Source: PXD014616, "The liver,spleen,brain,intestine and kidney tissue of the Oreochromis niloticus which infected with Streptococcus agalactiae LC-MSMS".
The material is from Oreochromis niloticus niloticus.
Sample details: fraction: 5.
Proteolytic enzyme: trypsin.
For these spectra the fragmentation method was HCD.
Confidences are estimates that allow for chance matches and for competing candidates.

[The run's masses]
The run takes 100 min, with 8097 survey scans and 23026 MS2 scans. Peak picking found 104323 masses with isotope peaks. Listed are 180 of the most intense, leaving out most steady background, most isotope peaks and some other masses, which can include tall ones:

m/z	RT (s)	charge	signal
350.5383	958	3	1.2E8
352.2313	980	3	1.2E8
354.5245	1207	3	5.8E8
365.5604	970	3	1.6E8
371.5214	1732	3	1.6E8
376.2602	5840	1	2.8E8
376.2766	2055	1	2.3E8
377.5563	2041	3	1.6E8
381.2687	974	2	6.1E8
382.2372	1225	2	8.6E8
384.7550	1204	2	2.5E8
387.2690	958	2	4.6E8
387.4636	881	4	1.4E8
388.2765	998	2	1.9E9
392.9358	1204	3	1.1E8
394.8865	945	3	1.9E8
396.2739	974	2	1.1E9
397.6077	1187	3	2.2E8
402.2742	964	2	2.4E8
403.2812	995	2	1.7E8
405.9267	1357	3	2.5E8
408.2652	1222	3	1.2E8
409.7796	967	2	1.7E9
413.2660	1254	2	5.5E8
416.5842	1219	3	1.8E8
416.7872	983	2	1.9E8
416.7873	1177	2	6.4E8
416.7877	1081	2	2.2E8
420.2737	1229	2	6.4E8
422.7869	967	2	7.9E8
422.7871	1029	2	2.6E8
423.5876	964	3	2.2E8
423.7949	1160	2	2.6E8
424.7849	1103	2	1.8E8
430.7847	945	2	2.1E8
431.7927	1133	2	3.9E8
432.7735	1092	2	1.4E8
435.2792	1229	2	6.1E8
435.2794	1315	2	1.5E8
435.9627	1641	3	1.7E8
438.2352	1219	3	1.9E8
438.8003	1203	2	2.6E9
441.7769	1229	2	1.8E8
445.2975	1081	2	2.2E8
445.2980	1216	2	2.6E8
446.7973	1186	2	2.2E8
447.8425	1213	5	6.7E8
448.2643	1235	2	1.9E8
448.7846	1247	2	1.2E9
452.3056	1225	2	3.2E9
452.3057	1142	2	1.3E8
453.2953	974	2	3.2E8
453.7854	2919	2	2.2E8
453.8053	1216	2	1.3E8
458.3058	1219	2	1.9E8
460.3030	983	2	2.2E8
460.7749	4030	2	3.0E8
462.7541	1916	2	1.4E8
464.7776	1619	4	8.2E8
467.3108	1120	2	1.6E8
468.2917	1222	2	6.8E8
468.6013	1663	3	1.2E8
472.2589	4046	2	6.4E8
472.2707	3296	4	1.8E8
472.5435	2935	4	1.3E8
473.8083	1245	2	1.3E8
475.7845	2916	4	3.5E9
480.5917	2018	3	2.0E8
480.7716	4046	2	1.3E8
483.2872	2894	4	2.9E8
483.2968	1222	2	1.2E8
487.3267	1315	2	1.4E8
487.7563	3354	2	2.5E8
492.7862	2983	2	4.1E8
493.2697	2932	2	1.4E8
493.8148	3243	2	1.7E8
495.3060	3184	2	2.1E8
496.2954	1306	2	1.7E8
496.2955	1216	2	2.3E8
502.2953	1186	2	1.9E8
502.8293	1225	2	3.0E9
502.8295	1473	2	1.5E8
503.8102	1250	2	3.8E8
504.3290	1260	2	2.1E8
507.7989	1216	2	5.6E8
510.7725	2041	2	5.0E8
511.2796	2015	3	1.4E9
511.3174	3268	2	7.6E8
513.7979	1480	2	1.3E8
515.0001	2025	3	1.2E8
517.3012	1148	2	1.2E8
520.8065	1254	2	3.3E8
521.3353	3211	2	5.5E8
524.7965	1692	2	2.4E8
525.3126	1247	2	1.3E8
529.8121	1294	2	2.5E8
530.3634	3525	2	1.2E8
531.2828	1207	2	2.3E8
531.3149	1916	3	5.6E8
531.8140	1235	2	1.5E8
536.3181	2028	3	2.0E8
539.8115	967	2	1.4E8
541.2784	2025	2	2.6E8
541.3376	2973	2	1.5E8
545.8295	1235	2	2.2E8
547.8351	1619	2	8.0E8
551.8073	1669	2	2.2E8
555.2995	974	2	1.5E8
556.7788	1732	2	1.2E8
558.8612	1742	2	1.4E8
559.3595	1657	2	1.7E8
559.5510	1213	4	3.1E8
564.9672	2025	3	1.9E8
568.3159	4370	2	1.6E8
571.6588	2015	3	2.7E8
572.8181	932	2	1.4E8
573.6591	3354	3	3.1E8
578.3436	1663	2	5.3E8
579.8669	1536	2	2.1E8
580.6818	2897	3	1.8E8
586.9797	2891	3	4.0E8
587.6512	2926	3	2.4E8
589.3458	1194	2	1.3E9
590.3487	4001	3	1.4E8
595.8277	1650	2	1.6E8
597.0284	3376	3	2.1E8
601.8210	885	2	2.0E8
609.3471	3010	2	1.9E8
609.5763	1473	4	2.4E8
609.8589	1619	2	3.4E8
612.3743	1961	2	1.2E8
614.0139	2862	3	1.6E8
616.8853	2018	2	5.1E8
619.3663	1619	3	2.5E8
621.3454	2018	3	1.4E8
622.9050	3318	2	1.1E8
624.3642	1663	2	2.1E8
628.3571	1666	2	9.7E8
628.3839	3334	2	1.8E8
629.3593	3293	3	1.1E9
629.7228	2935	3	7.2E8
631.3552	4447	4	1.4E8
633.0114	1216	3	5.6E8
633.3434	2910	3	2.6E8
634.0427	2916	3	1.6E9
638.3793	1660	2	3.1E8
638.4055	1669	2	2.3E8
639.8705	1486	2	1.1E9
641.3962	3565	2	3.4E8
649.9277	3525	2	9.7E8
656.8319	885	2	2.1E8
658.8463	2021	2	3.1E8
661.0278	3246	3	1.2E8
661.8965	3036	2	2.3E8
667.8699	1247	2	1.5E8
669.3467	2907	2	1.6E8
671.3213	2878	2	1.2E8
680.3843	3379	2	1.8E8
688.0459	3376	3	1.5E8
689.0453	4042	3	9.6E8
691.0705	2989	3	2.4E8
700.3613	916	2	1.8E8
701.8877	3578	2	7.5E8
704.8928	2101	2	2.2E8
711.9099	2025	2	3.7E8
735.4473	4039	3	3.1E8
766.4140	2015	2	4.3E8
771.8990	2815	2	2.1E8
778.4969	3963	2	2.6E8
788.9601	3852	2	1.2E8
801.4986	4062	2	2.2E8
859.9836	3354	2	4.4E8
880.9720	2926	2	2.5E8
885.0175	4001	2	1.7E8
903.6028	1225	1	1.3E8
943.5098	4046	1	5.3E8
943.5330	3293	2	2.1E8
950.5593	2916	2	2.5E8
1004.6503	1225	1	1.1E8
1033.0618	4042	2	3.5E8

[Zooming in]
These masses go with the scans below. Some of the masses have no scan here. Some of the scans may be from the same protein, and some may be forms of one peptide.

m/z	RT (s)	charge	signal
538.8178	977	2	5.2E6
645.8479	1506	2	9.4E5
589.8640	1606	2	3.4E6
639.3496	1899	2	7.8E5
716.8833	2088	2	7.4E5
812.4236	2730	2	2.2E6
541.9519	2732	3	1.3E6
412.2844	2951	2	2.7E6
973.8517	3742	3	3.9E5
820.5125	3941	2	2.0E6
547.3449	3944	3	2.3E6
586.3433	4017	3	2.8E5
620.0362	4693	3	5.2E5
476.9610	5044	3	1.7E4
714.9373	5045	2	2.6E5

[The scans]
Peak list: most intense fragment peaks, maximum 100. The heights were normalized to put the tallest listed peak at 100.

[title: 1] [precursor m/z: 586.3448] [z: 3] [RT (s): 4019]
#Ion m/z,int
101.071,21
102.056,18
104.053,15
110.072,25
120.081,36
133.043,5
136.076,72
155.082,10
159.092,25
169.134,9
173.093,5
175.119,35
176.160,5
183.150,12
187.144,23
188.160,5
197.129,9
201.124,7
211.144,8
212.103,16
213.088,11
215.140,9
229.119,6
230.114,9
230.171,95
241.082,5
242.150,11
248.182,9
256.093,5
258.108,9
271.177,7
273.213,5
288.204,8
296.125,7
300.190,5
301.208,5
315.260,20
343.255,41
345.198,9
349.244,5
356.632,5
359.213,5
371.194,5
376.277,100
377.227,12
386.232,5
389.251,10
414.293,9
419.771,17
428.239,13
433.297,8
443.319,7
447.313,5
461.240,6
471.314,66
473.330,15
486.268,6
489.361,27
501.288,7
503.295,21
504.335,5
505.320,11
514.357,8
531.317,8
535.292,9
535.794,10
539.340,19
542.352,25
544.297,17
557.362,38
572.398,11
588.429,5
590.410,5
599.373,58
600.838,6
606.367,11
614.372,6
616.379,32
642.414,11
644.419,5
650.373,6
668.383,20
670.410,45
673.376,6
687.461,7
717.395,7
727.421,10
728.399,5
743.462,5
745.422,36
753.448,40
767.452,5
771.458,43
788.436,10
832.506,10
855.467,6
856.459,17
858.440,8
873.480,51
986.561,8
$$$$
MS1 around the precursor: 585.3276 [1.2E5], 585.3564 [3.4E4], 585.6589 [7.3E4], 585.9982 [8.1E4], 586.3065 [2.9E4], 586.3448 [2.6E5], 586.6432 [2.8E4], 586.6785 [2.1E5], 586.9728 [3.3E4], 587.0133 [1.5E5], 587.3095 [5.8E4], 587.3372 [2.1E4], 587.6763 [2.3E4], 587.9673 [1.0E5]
Peaks accounted for:
101.071 → imm. Q
102.056 → imm. E
175.119 → y1
212.103 → int(GAT-H2O)
230.114 → int(GAT)
230.171 → intact tag
271.177 → y2-NH3
288.204 → y2
315.260 → a1
343.255 → b1
371.194 → int(IQE)
389.251 → y3
414.293 → b2
428.239 → y7-H2O++
443.319 → a3
471.314 → b3
486.268 → y4-NH3
503.295 → y4
514.357 → a4
535.794 → y9-NH3++
542.352 → b4
599.373 → b5
616.379 → y5
642.414 → a6
670.410 → b6
728.399 → y6-NH3
743.462 → a7
745.422 → y6
753.448 → b7-H2O
771.458 → b7
855.467 → y7-H2O
856.459 → y7-NH3
873.480 → y7
986.561 → y8
Peptide: [TMT6plex]-LAGAGATIQELNTIR (prob. 0.99)

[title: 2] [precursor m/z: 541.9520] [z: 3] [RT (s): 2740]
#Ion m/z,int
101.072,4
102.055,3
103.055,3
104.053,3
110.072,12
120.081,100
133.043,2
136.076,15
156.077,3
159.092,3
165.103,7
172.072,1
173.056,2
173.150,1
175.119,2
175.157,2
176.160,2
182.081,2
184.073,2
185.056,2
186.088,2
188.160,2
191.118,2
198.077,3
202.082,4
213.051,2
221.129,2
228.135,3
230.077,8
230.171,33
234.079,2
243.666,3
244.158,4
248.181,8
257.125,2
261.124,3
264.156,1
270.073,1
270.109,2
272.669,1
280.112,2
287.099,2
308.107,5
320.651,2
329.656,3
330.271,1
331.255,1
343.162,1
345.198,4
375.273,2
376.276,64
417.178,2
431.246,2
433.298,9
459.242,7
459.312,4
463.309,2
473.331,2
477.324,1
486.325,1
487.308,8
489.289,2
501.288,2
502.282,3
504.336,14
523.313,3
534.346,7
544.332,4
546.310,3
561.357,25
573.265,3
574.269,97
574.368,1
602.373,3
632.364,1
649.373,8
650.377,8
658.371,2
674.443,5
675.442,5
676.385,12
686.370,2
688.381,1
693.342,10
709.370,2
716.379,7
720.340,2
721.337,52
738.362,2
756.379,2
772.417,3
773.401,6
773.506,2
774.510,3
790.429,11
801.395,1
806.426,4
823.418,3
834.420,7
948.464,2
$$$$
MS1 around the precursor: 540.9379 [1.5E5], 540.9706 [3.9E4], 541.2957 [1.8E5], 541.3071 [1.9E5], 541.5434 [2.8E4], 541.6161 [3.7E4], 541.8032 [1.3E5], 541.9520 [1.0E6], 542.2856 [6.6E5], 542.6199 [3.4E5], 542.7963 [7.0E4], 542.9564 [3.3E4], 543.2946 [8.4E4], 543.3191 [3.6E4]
Peaks accounted for:
101.072 → imm. Q
120.081 → imm. F
173.056 → int(DG)
186.088 → int(GQ)
202.082 → int(ND-CO)
228.135 → int(IN)
230.077 → int(ND)
230.171 → intact tag
244.158 → y2-NH3++
272.669 → y3-NH3++
287.099 → int(NDG)
343.162 → int(IND)
345.198 → b1
376.276 → y1
431.246 → a2
459.242 → b2
486.325 → y2-H2O
487.308 → y2-NH3
504.336 → y2
544.332 → y3-NH3
561.357 → y3
574.269 → b3
658.371 → y4-H2O
676.385 → y4
693.342 → a4
721.337 → b4
772.417 → y5-H2O
773.401 → y5-NH3
790.429 → y5
806.426 → a5
834.420 → b5
948.464 → b6
Peptide: [TMT6plex]-DNDFINDGQK[TMT6plex] (prob. 0.99)

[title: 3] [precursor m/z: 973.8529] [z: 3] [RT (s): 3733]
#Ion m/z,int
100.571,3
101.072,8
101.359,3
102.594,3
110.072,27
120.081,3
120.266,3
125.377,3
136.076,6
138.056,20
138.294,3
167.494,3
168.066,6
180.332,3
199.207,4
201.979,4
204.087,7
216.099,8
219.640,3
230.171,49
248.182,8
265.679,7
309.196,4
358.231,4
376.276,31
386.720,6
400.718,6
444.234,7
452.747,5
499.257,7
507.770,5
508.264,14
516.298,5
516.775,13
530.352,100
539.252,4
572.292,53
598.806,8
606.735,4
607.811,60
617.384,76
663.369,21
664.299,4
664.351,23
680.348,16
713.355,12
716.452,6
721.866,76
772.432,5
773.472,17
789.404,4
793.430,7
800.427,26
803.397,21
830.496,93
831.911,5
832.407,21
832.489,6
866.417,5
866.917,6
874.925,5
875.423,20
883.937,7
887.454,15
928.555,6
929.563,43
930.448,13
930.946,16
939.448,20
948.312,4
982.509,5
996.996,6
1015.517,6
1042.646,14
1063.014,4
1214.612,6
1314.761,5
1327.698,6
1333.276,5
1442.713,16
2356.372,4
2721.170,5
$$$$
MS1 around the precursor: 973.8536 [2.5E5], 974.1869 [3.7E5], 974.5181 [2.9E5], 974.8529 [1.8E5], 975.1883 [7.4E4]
Peaks accounted for:
101.072 → imm. Q
110.072 → imm. H
120.081 → imm. F
136.076 → imm. Y
216.099 → int(SQ)
230.171 → intact tag
265.679 → y3++
309.196 → y4++
358.231 → b1
376.276 → y1
400.718 → b5++
444.234 → b6++
499.257 → b7-H2O++
508.264 → b7++
516.298 → b3
530.352 → y3
572.292 → b8++
598.806 → b9-H2O++
607.811 → b9++
617.384 → y4
663.369 → b4
664.351 → b10++
713.355 → b11-NH3++
716.452 → y5
721.866 → b11++
772.432 → a5
773.472 → y6
800.427 → b5
803.397 → b12++
830.496 → y7
831.911 → b13++
866.417 → b14-H2O++
866.917 → b14-NH3++
875.423 → b14++
887.454 → b6
929.563 → y8
930.448 → b15-H2O++
930.946 → b15-NH3++
939.448 → b15++
1015.517 → b7
1042.646 → y9
1214.612 → b9
1314.761 → y12
1327.698 → b10
1442.713 → b11
Peptide: [TMT6plex]-QGTFHSQQALDYGSQLVGGVSPGK[TMT6plex] (prob. 0.99)

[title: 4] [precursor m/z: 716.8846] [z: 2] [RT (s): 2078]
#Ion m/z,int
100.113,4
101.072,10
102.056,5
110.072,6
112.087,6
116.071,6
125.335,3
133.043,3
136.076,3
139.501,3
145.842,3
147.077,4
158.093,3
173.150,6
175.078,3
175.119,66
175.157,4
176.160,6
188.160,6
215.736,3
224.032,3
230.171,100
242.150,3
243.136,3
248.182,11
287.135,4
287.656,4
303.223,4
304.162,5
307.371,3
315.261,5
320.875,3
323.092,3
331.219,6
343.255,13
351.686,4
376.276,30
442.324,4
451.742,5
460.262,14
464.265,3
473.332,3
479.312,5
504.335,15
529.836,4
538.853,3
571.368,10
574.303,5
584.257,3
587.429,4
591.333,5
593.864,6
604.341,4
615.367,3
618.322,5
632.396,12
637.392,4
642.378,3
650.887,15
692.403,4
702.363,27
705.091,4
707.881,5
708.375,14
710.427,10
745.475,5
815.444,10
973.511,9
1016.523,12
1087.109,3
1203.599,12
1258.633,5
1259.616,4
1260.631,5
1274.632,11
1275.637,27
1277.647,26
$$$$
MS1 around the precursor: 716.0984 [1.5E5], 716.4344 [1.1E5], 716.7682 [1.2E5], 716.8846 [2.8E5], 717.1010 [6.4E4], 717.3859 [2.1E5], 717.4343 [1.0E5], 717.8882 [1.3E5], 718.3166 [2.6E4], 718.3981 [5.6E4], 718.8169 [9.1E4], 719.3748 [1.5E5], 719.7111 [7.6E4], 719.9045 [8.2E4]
Peaks accounted for:
101.072 → imm. Q
102.056 → imm. E
112.087 → imm. R-NH3
158.093 → y1-NH3
175.119 → y1
230.171 → intact tag
287.135 → y2-NH3
303.223 → a1
304.162 → y2
331.219 → b1
460.262 → b2
574.303 → b3
618.322 → y5
702.363 → b4
707.881 → prec-H2O++
708.375 → prec-NH3++
815.444 → b5
973.511 → y8
1016.523 → b7
Peptide: [TMT6plex]-TENQISNLER (prob. 0.99)

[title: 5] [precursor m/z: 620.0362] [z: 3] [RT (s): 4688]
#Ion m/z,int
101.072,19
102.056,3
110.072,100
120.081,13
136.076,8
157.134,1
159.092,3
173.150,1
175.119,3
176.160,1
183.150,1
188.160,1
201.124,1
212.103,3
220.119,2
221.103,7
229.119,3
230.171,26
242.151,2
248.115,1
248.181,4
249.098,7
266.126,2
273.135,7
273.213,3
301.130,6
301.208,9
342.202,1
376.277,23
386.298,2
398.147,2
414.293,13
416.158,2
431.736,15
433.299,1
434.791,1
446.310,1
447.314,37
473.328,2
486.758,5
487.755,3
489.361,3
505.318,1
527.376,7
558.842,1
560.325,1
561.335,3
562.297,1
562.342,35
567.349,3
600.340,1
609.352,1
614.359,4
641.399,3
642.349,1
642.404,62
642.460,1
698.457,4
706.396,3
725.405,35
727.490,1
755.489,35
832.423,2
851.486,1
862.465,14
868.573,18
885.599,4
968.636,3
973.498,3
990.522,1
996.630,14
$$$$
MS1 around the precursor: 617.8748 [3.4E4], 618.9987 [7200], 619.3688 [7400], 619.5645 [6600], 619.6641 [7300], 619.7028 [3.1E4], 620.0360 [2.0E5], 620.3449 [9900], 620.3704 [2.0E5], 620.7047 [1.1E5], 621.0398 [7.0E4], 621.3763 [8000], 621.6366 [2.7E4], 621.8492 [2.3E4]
Peaks accounted for:
101.072 → imm. Q
110.072 → imm. H
136.076 → imm. Y
201.124 → int(ID-CO)
229.119 → int(ID)
230.171 → intact tag
242.151 → int(LQ)
266.126 → int(QH)
273.135 → int(HY-CO)
273.213 → a1
301.130 → int(HY)
301.208 → b1
342.202 → int(IID)
376.277 → y1
386.298 → a2
414.293 → b2
416.158 → int(HYD)
431.736 → y5++
447.314 → y2
486.758 → y6-H2O++
527.376 → b3
558.842 → b8-NH3++
562.342 → y3
567.349 → b8++
600.340 → y8-NH3++
614.359 → prec-NH3+++
642.404 → b4
706.396 → b10++
725.405 → y4
727.490 → a5
755.489 → b5
862.465 → y5
868.573 → b6
968.636 → a7
973.498 → y6-NH3
990.522 → y6
996.630 → b7
Peptide: [TMT6plex]-AIIDILQHYDAK[TMT6plex] (prob. 0.99)

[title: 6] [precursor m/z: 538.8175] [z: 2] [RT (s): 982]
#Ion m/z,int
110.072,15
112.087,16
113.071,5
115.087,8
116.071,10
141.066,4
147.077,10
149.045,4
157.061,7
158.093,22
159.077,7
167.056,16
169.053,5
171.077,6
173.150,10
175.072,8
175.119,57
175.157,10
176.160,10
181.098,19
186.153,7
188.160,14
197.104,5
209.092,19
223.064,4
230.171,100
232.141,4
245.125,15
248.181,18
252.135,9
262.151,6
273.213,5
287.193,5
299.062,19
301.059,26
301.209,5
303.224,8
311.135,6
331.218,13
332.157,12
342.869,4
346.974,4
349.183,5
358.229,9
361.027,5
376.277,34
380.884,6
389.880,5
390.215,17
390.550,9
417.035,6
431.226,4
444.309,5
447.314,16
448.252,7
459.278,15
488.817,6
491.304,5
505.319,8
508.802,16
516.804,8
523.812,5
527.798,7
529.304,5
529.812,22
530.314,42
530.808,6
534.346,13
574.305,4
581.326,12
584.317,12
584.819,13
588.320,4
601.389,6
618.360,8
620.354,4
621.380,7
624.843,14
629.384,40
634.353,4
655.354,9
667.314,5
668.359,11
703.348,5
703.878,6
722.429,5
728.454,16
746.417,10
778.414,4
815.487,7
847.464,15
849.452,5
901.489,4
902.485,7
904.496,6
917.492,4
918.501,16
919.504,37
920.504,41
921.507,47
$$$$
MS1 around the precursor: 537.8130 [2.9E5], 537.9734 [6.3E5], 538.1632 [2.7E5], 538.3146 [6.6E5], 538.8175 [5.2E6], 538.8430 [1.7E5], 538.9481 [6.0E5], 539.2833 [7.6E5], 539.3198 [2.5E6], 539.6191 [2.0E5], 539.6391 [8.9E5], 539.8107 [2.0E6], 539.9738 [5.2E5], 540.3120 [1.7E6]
Peaks accounted for:
112.087 → imm. R-NH3
158.093 → y1-NH3
175.119 → y1
230.171 → intact tag
245.125 → y2-NH3
262.151 → y2
303.224 → a1
331.218 → b1
332.157 → y3-NH3
349.183 → y3
431.226 → y4-NH3
448.252 → y4
459.278 → b2
529.304 → y5-H2O
529.812 → prec-H2O++
530.314 → b3
601.389 → a4
618.360 → y6
629.384 → b4
728.454 → b5
746.417 → y7
815.487 → b6
Peptide: [TMT6plex]-TQAVVSSR (prob. 0.99)

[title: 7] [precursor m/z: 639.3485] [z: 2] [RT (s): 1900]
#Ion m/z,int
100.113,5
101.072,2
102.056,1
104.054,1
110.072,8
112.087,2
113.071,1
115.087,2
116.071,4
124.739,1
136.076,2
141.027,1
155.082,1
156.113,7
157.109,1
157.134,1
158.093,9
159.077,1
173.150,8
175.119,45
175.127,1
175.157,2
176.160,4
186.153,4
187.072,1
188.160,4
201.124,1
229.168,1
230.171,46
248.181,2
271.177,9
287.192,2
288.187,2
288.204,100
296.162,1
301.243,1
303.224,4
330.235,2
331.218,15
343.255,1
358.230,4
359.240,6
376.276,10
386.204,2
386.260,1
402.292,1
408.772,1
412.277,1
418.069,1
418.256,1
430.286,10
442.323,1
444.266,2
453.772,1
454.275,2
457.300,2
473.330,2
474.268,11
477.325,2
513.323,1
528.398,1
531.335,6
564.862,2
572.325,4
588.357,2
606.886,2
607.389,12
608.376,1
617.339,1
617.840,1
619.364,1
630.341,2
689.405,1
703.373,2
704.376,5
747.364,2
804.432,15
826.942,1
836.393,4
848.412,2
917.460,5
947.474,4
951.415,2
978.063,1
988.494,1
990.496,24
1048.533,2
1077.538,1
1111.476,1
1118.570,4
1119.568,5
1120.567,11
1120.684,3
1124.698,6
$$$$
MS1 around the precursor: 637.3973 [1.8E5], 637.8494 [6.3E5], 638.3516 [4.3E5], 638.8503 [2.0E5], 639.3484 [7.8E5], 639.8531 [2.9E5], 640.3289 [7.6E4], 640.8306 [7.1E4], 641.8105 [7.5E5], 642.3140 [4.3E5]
Peaks accounted for:
112.087 → imm. R-NH3
157.109 → y1-H2O
158.093 → y1-NH3
159.077 → int(TG)
175.119 → y1
187.072 → int(DA)
201.124 → int(VT)
230.171 → intact tag
271.177 → y2-NH3
288.204 → y2
303.224 → a1
331.218 → b1
386.204 → y3-NH3
402.292 → a2
412.277 → b2-H2O
430.286 → b2
474.268 → y4
513.323 → b3-H2O
531.335 → b3
588.357 → b4
630.341 → prec-H2O++
689.405 → b5
747.364 → y7
804.432 → b6
848.412 → y8
947.474 → y9
990.496 → b8
Peptide: [TMT6plex]-TVTGTDADLR (prob. 0.99)

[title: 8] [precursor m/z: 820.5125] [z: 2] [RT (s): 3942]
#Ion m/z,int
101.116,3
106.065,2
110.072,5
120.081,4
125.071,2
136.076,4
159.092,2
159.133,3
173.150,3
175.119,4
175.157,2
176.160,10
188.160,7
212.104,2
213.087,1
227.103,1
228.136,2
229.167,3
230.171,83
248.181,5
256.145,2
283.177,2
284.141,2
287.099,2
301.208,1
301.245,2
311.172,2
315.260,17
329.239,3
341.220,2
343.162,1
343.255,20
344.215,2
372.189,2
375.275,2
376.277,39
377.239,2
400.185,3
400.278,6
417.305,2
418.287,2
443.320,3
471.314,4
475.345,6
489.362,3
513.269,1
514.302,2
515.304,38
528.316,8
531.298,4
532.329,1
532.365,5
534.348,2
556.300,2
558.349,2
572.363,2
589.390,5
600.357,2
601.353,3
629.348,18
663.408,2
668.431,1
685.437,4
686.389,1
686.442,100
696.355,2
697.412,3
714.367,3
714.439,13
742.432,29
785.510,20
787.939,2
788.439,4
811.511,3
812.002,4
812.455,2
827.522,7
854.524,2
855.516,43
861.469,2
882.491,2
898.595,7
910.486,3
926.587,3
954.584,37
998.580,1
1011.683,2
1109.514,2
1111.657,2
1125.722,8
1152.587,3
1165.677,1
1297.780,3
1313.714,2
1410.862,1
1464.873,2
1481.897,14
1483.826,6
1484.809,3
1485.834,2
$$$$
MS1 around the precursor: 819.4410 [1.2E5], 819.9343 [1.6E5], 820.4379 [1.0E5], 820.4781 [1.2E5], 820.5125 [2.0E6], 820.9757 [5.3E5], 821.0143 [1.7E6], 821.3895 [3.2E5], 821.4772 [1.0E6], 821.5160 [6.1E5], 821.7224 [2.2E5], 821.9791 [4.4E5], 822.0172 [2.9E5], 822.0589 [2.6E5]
Peaks accounted for:
212.104 → int(PGG)
228.136 → int(NL)
230.171 → intact tag
287.099 → int(GDN)
311.172 → int(VPGG)
315.260 → a1
341.220 → int(NLI)
343.162 → int(DNL)
343.255 → b1
376.277 → y1
400.185 → int(GDNL)
400.278 → b2
475.345 → y2
515.304 → b3
532.365 → y3
572.363 → y4-NH3
589.390 → y4
601.353 → a4
629.348 → b4
686.442 → y5
714.439 → a5
742.432 → b5
785.510 → y6
811.511 → prec-H2O++
812.002 → prec-NH3++
827.522 → a6
855.516 → b6
898.595 → y7
926.587 → a7
954.584 → b7
1011.683 → y8
1125.722 → y9
1165.677 → b10
1297.780 → y11
Peptide: [TMT6plex]-IGDNLIVPGGVK[TMT6plex] (prob. 0.99)

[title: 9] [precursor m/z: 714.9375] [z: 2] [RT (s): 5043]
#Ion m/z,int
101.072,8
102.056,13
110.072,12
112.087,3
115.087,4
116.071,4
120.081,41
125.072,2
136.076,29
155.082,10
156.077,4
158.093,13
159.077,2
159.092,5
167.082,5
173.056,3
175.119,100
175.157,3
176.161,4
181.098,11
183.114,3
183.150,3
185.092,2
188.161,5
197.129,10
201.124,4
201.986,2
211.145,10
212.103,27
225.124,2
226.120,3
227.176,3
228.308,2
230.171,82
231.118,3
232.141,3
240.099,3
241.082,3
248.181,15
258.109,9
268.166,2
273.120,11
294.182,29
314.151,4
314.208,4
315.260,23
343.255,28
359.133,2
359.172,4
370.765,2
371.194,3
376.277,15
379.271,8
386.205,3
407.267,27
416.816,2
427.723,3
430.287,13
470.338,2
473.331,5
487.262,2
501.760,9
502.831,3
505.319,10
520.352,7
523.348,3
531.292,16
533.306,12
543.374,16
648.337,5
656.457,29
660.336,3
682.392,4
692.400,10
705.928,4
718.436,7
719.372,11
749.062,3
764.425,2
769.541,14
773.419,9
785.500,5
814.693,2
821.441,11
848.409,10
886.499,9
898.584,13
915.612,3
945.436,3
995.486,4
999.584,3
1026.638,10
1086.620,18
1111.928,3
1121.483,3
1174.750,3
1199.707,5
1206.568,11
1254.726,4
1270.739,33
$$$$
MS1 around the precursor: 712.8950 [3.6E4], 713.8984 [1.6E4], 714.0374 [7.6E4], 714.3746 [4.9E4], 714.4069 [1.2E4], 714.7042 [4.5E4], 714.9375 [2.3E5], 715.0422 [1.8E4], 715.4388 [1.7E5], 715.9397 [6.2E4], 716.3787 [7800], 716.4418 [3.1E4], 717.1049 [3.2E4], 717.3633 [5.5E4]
Peaks accounted for:
101.072 → imm. Q
102.056 → imm. E
112.087 → imm. R-NH3
158.093 → y1-NH3
175.119 → y1
230.171 → intact tag
273.120 → y2-NH3
314.208 → int(SLL)
315.260 → a1
343.255 → b1
371.194 → int(IEQ)
386.205 → y3-NH3
430.287 → b2
531.292 → y4
543.374 → b3
656.457 → b4
660.336 → y5
705.928 → prec-H2O++
769.541 → b5
773.419 → y6
886.499 → y7
898.584 → b6
999.584 → y8
1026.638 → b7
1086.620 → y9
Peptide: [TMT6plex]-LSLLIEQIDR (prob. 0.99)

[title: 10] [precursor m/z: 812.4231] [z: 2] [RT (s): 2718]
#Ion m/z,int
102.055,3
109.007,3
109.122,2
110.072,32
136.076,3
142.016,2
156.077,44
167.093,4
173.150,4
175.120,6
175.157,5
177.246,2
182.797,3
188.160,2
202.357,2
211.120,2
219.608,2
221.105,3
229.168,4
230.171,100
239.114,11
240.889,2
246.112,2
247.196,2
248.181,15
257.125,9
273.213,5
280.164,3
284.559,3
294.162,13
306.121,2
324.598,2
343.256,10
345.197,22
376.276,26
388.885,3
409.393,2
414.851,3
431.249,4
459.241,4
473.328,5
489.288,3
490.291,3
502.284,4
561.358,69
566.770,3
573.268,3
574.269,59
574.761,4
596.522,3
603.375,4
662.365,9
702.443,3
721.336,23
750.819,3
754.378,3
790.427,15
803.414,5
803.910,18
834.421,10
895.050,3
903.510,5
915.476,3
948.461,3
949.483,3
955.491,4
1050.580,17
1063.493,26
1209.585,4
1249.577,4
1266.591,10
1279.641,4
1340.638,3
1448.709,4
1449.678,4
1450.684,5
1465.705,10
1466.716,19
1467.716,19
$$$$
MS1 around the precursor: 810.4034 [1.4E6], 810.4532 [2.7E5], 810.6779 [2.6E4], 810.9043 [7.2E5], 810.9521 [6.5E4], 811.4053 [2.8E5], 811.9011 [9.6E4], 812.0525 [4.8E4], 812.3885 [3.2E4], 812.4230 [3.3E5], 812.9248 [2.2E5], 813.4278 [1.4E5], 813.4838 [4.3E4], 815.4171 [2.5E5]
The same neutral mass as scan 2, in a different charge state and at about the same time. Recurring here: scan 2's b2, b3, b4, b5, b6, y1, y3 and y5.
Peaks accounted for:
230.171 → intact tag
345.197 → b1
376.276 → y1
431.249 → a2
459.241 → b2
561.358 → y3
574.269 → b3
721.336 → b4
790.427 → y5
803.414 → prec-H2O++
803.910 → prec-NH3++
834.421 → b5
903.510 → y6
948.461 → b6
1050.580 → y7
1063.493 → b7
1279.641 → y9
Peptide: [TMT6plex]-DNDFINDGQK[TMT6plex] (prob. 0.99)

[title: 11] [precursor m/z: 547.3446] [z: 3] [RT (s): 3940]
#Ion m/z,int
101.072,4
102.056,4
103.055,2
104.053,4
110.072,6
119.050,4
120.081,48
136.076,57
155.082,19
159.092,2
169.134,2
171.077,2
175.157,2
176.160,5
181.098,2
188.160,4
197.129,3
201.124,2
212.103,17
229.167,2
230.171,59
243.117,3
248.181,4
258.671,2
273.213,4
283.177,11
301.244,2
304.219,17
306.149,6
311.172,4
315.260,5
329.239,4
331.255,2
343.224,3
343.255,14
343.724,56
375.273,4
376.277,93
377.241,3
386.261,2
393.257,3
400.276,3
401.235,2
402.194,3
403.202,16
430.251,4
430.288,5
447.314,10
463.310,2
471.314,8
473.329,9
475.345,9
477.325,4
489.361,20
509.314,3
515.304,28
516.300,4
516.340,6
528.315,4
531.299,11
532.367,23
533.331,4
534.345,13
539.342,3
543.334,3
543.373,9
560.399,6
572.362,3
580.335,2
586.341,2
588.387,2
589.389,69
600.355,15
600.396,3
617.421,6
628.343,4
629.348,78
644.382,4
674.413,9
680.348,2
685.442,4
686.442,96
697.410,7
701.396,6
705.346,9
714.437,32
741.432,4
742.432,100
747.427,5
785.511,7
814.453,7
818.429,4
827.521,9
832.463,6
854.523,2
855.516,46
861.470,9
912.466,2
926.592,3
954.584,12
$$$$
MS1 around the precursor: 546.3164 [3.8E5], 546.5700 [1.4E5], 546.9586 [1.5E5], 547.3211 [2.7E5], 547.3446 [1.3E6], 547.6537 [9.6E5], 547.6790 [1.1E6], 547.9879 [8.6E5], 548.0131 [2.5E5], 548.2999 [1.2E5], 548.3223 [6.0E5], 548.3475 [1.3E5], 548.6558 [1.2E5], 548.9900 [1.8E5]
The same neutral mass as scan 8, at another charge and at about the same time. Shared peaks include scan 8's b6, b7, y1, y2, y3, y4, y5 and y6.
Peaks accounted for:
155.082 → int(PG)
169.134 → int(VP-CO)
197.129 → int(VP)
212.103 → int(PGG)
230.171 → intact tag
311.172 → int(VPGG)
315.260 → a1
343.255 → b1
343.724 → y5++
376.277 → y1
393.257 → y6++
400.276 → b2
475.345 → y2
515.304 → b3
532.367 → y3
572.362 → y4-NH3
589.389 → y4
629.348 → b4
686.442 → y5
714.437 → a5
742.432 → b5
785.511 → y6
827.521 → a6
855.516 → b6
926.592 → a7
954.584 → b7
Peptide: [TMT6plex]-IGDNLIVPGGVK[TMT6plex] (prob. 0.99)

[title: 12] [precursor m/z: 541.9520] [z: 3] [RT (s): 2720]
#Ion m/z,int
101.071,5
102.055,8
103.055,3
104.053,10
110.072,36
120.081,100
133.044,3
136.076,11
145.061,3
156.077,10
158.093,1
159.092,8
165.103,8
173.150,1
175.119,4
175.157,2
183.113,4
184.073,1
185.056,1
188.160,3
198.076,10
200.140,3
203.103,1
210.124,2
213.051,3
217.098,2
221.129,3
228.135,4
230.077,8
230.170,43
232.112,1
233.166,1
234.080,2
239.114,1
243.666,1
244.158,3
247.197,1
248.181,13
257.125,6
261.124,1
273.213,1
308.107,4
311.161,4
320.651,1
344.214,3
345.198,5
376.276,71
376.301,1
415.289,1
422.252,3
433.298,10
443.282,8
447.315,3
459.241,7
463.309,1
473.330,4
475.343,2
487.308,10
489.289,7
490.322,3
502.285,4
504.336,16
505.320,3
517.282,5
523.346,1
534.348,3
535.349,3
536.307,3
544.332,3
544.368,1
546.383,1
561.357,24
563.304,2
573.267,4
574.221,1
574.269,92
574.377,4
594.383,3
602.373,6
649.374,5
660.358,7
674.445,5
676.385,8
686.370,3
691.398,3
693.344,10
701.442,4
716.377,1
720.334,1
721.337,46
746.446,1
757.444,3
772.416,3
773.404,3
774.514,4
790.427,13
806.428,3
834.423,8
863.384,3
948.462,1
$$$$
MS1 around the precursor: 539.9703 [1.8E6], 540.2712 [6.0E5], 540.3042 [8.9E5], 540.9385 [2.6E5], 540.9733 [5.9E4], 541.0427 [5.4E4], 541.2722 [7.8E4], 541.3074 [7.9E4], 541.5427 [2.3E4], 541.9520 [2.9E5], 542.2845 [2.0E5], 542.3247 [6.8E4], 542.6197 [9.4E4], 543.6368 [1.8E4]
Same precursor as scan 2 and at about the same time. Recurring here: that scan's b4, b5, b6, y1, y2, y3, y4 and y5.
Peaks accounted for:
101.071 → imm. Q
120.081 → imm. F
200.140 → int(IN-CO)
228.135 → int(IN)
230.077 → int(ND)
230.170 → intact tag
244.158 → y2-NH3++
345.198 → b1
376.276 → y1
459.241 → b2
487.308 → y2-NH3
504.336 → y2
517.282 → y7-NH3++
544.332 → y3-NH3
561.357 → y3
574.269 → b3
676.385 → y4
693.344 → a4
721.337 → b4
772.416 → y5-H2O
773.404 → y5-NH3
790.427 → y5
806.428 → a5
834.423 → b5
948.462 → b6
Peptide: [TMT6plex]-DNDFINDGQK[TMT6plex] (prob. 0.99)

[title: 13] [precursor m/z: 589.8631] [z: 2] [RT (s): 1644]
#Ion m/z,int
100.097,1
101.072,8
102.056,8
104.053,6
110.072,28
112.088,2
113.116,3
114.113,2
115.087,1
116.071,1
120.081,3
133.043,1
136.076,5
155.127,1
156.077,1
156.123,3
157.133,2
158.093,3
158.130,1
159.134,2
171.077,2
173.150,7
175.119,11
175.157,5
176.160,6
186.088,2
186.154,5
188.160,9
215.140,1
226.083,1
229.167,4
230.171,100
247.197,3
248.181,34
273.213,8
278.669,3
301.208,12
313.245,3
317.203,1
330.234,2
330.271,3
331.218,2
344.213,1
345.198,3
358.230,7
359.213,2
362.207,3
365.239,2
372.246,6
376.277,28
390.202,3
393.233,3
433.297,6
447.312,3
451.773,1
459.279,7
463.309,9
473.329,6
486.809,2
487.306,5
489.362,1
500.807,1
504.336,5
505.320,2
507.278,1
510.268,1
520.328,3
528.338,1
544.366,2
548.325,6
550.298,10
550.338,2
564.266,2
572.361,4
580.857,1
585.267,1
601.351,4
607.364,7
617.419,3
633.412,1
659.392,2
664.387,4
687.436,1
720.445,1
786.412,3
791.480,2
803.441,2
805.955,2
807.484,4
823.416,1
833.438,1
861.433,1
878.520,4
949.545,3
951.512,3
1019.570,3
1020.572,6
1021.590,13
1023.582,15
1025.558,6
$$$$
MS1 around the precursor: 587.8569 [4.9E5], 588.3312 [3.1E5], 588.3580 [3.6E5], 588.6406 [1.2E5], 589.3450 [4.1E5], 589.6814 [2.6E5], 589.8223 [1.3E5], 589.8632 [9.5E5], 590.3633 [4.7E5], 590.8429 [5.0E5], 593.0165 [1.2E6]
Peaks accounted for:
230.171 → intact tag
273.213 → a1
301.208 → b1
372.246 → b2
376.277 → y1
459.279 → b3
463.309 → y2
520.328 → y3
544.366 → a4
572.361 → b4
580.857 → prec-H2O++
607.364 → y4
659.392 → b5
720.445 → y5
803.441 → b7
807.484 → y6
878.520 → y7
Peptide: [TMT6plex]-AASISGSK[TMT6plex] (prob. 0.99)

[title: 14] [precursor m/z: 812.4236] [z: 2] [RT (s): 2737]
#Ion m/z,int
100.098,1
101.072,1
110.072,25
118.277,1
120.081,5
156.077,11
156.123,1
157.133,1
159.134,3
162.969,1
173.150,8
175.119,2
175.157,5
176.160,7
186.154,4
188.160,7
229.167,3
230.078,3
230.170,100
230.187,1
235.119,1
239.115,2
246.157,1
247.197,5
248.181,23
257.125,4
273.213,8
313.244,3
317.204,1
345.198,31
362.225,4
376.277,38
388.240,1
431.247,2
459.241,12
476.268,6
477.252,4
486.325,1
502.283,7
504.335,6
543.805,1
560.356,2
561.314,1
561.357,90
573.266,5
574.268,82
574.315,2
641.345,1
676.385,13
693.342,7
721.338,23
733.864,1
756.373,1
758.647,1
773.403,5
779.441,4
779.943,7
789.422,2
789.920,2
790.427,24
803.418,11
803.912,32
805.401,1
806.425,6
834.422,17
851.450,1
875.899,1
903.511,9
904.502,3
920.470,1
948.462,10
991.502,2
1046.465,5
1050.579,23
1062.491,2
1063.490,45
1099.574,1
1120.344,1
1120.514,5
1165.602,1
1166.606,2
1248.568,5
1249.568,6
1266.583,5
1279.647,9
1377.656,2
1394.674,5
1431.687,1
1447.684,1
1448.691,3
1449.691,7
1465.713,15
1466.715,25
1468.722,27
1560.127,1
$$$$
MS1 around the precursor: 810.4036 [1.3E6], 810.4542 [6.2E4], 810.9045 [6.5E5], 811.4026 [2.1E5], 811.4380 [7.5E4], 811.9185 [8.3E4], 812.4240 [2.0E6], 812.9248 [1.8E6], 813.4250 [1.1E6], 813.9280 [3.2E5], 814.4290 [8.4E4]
The same precursor as scan 10 and at about the same time. Recurring here: scan 10's b6, b7, y1, y3, y5, y6, y7 and y9.
Peaks accounted for:
101.072 → imm. Q
120.081 → imm. F
230.078 → int(ND)
230.170 → intact tag
317.204 → a1
345.198 → b1
376.277 → y1
431.247 → a2
459.241 → b2
486.325 → y2-H2O
504.335 → y2
561.357 → y3
574.268 → b3
676.385 → y4
693.342 → a4
721.338 → b4
773.403 → y5-NH3
790.427 → y5
803.418 → prec-H2O++
803.912 → prec-NH3++
806.425 → a5
834.422 → b5
903.511 → y6
920.470 → a6
948.462 → b6
1046.465 → b7-NH3
1050.579 → y7
1063.490 → b7
1120.514 → b8
1165.602 → y8
1166.606 → y8 13C
1248.568 → b9
1249.568 → b9 13C
1279.647 → y9
Peptide: [TMT6plex]-DNDFINDGQK[TMT6plex] (prob. 0.99)

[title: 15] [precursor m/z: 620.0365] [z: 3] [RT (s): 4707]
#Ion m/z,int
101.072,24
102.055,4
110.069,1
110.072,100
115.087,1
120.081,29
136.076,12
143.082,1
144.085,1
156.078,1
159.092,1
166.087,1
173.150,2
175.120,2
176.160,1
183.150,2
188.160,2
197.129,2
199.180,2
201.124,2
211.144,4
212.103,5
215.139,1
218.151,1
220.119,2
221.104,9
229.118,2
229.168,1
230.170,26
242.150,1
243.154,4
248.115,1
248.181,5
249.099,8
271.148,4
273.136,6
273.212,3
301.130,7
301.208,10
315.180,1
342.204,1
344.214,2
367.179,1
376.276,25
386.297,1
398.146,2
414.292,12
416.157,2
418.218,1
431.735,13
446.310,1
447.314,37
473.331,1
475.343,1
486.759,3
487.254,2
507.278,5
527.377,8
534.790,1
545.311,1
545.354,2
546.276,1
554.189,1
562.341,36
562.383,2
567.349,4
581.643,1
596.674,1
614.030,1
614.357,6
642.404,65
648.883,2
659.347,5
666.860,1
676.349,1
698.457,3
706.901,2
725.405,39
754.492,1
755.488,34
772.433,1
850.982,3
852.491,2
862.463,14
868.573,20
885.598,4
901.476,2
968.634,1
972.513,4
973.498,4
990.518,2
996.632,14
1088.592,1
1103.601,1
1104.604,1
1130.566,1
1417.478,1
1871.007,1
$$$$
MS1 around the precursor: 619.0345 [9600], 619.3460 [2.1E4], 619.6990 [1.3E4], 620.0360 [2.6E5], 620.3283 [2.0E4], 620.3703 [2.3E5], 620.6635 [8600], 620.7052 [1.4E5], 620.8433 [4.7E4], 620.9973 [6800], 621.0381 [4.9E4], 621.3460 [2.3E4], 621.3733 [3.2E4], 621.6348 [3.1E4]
Same precursor as scan 5 and at about the same time. The peaks in common include scan 5's b8++, y1, y2, y3, y4, y5, y5++ and y6.
Peaks accounted for:
101.072 → imm. Q
110.072 → imm. H
136.076 → imm. Y
201.124 → int(ID-CO)
229.118 → int(ID)
230.170 → intact tag
242.150 → int(LQ)
273.136 → int(HY-CO)
273.212 → a1
301.130 → int(HY)
301.208 → b1
342.204 → int(IID)
376.276 → y1
386.297 → a2
414.292 → b2
416.157 → int(HYD)
431.735 → y5++
447.314 → y2
486.759 → y6-H2O++
487.254 → y6-NH3++
527.377 → b3
545.311 → y3-NH3
562.341 → y3
567.349 → b8++
614.030 → prec-H2O+++
614.357 → prec-NH3+++
642.404 → b4
648.883 → b9++
725.405 → y4
755.488 → b5
862.463 → y5
868.573 → b6
968.634 → a7
972.513 → y6-H2O
973.498 → y6-NH3
990.518 → y6
996.632 → b7
1103.601 → y7
1104.604 → y7 13C
Peptide: [TMT6plex]-AIIDILQHYDAK[TMT6plex] (prob. 0.99)

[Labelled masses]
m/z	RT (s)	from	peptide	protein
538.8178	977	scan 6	[TMT6plex]-TQAVVSSR	YTHDC1
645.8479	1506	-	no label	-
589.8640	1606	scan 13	[TMT6plex]-AASISGSK[TMT6plex]	TAF1
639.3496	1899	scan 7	[TMT6plex]-TVTGTDADLR	TAF1
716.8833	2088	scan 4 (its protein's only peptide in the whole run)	[TMT6plex]-TENQISNLER	CHMP6 (rests on one peptide)
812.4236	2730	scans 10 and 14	[TMT6plex]-DNDFINDGQK[TMT6plex]	PIP4K2A
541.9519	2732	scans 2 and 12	[TMT6plex]-DNDFINDGQK[TMT6plex]	PIP4K2A
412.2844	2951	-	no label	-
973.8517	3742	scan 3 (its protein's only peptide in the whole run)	[TMT6plex]-QGTFHSQQALDYGSQLVGGVSPGK[TMT6plex]	SUCLG1 (rests on one peptide)
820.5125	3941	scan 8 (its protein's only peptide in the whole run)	[TMT6plex]-IGDNLIVPGGVK[TMT6plex]	dpysl3 (rests on one peptide)
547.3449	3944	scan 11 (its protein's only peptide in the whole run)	[TMT6plex]-IGDNLIVPGGVK[TMT6plex]	dpysl3 (rests on one peptide)
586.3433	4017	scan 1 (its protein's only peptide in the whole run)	[TMT6plex]-LAGAGATIQELNTIR	GLYCTK (rests on one peptide)
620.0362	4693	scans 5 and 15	[TMT6plex]-AIIDILQHYDAK[TMT6plex]	PIP4K2A
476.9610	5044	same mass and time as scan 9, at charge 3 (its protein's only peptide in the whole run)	[TMT6plex]-LSLLIEQIDR	Regulator of microtubule dynamics protein 2 (A0A669CDJ8) (rests on one peptide)
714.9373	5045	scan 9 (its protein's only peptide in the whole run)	[TMT6plex]-LSLLIEQIDR	Regulator of microtubule dynamics protein 2 (A0A669CDJ8) (rests on one peptide)

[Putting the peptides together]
- Scans 2, 5, 10, 12, 14 and 15: 2 peptides of Phosphatidylinositol 5-phosphate 4-kinase type-2 alpha (PIP4K2A, A0A669BHW8). These scans cover residues 235-244 and 376-387 of its 426 residues.
- Scans 7 and 13: 2 peptides of Transcription initiation factor TFIID subunit (TAF1, A0A669E2T9). These scans cover residues 494-501 and 1042-1051 of its 1991 residues.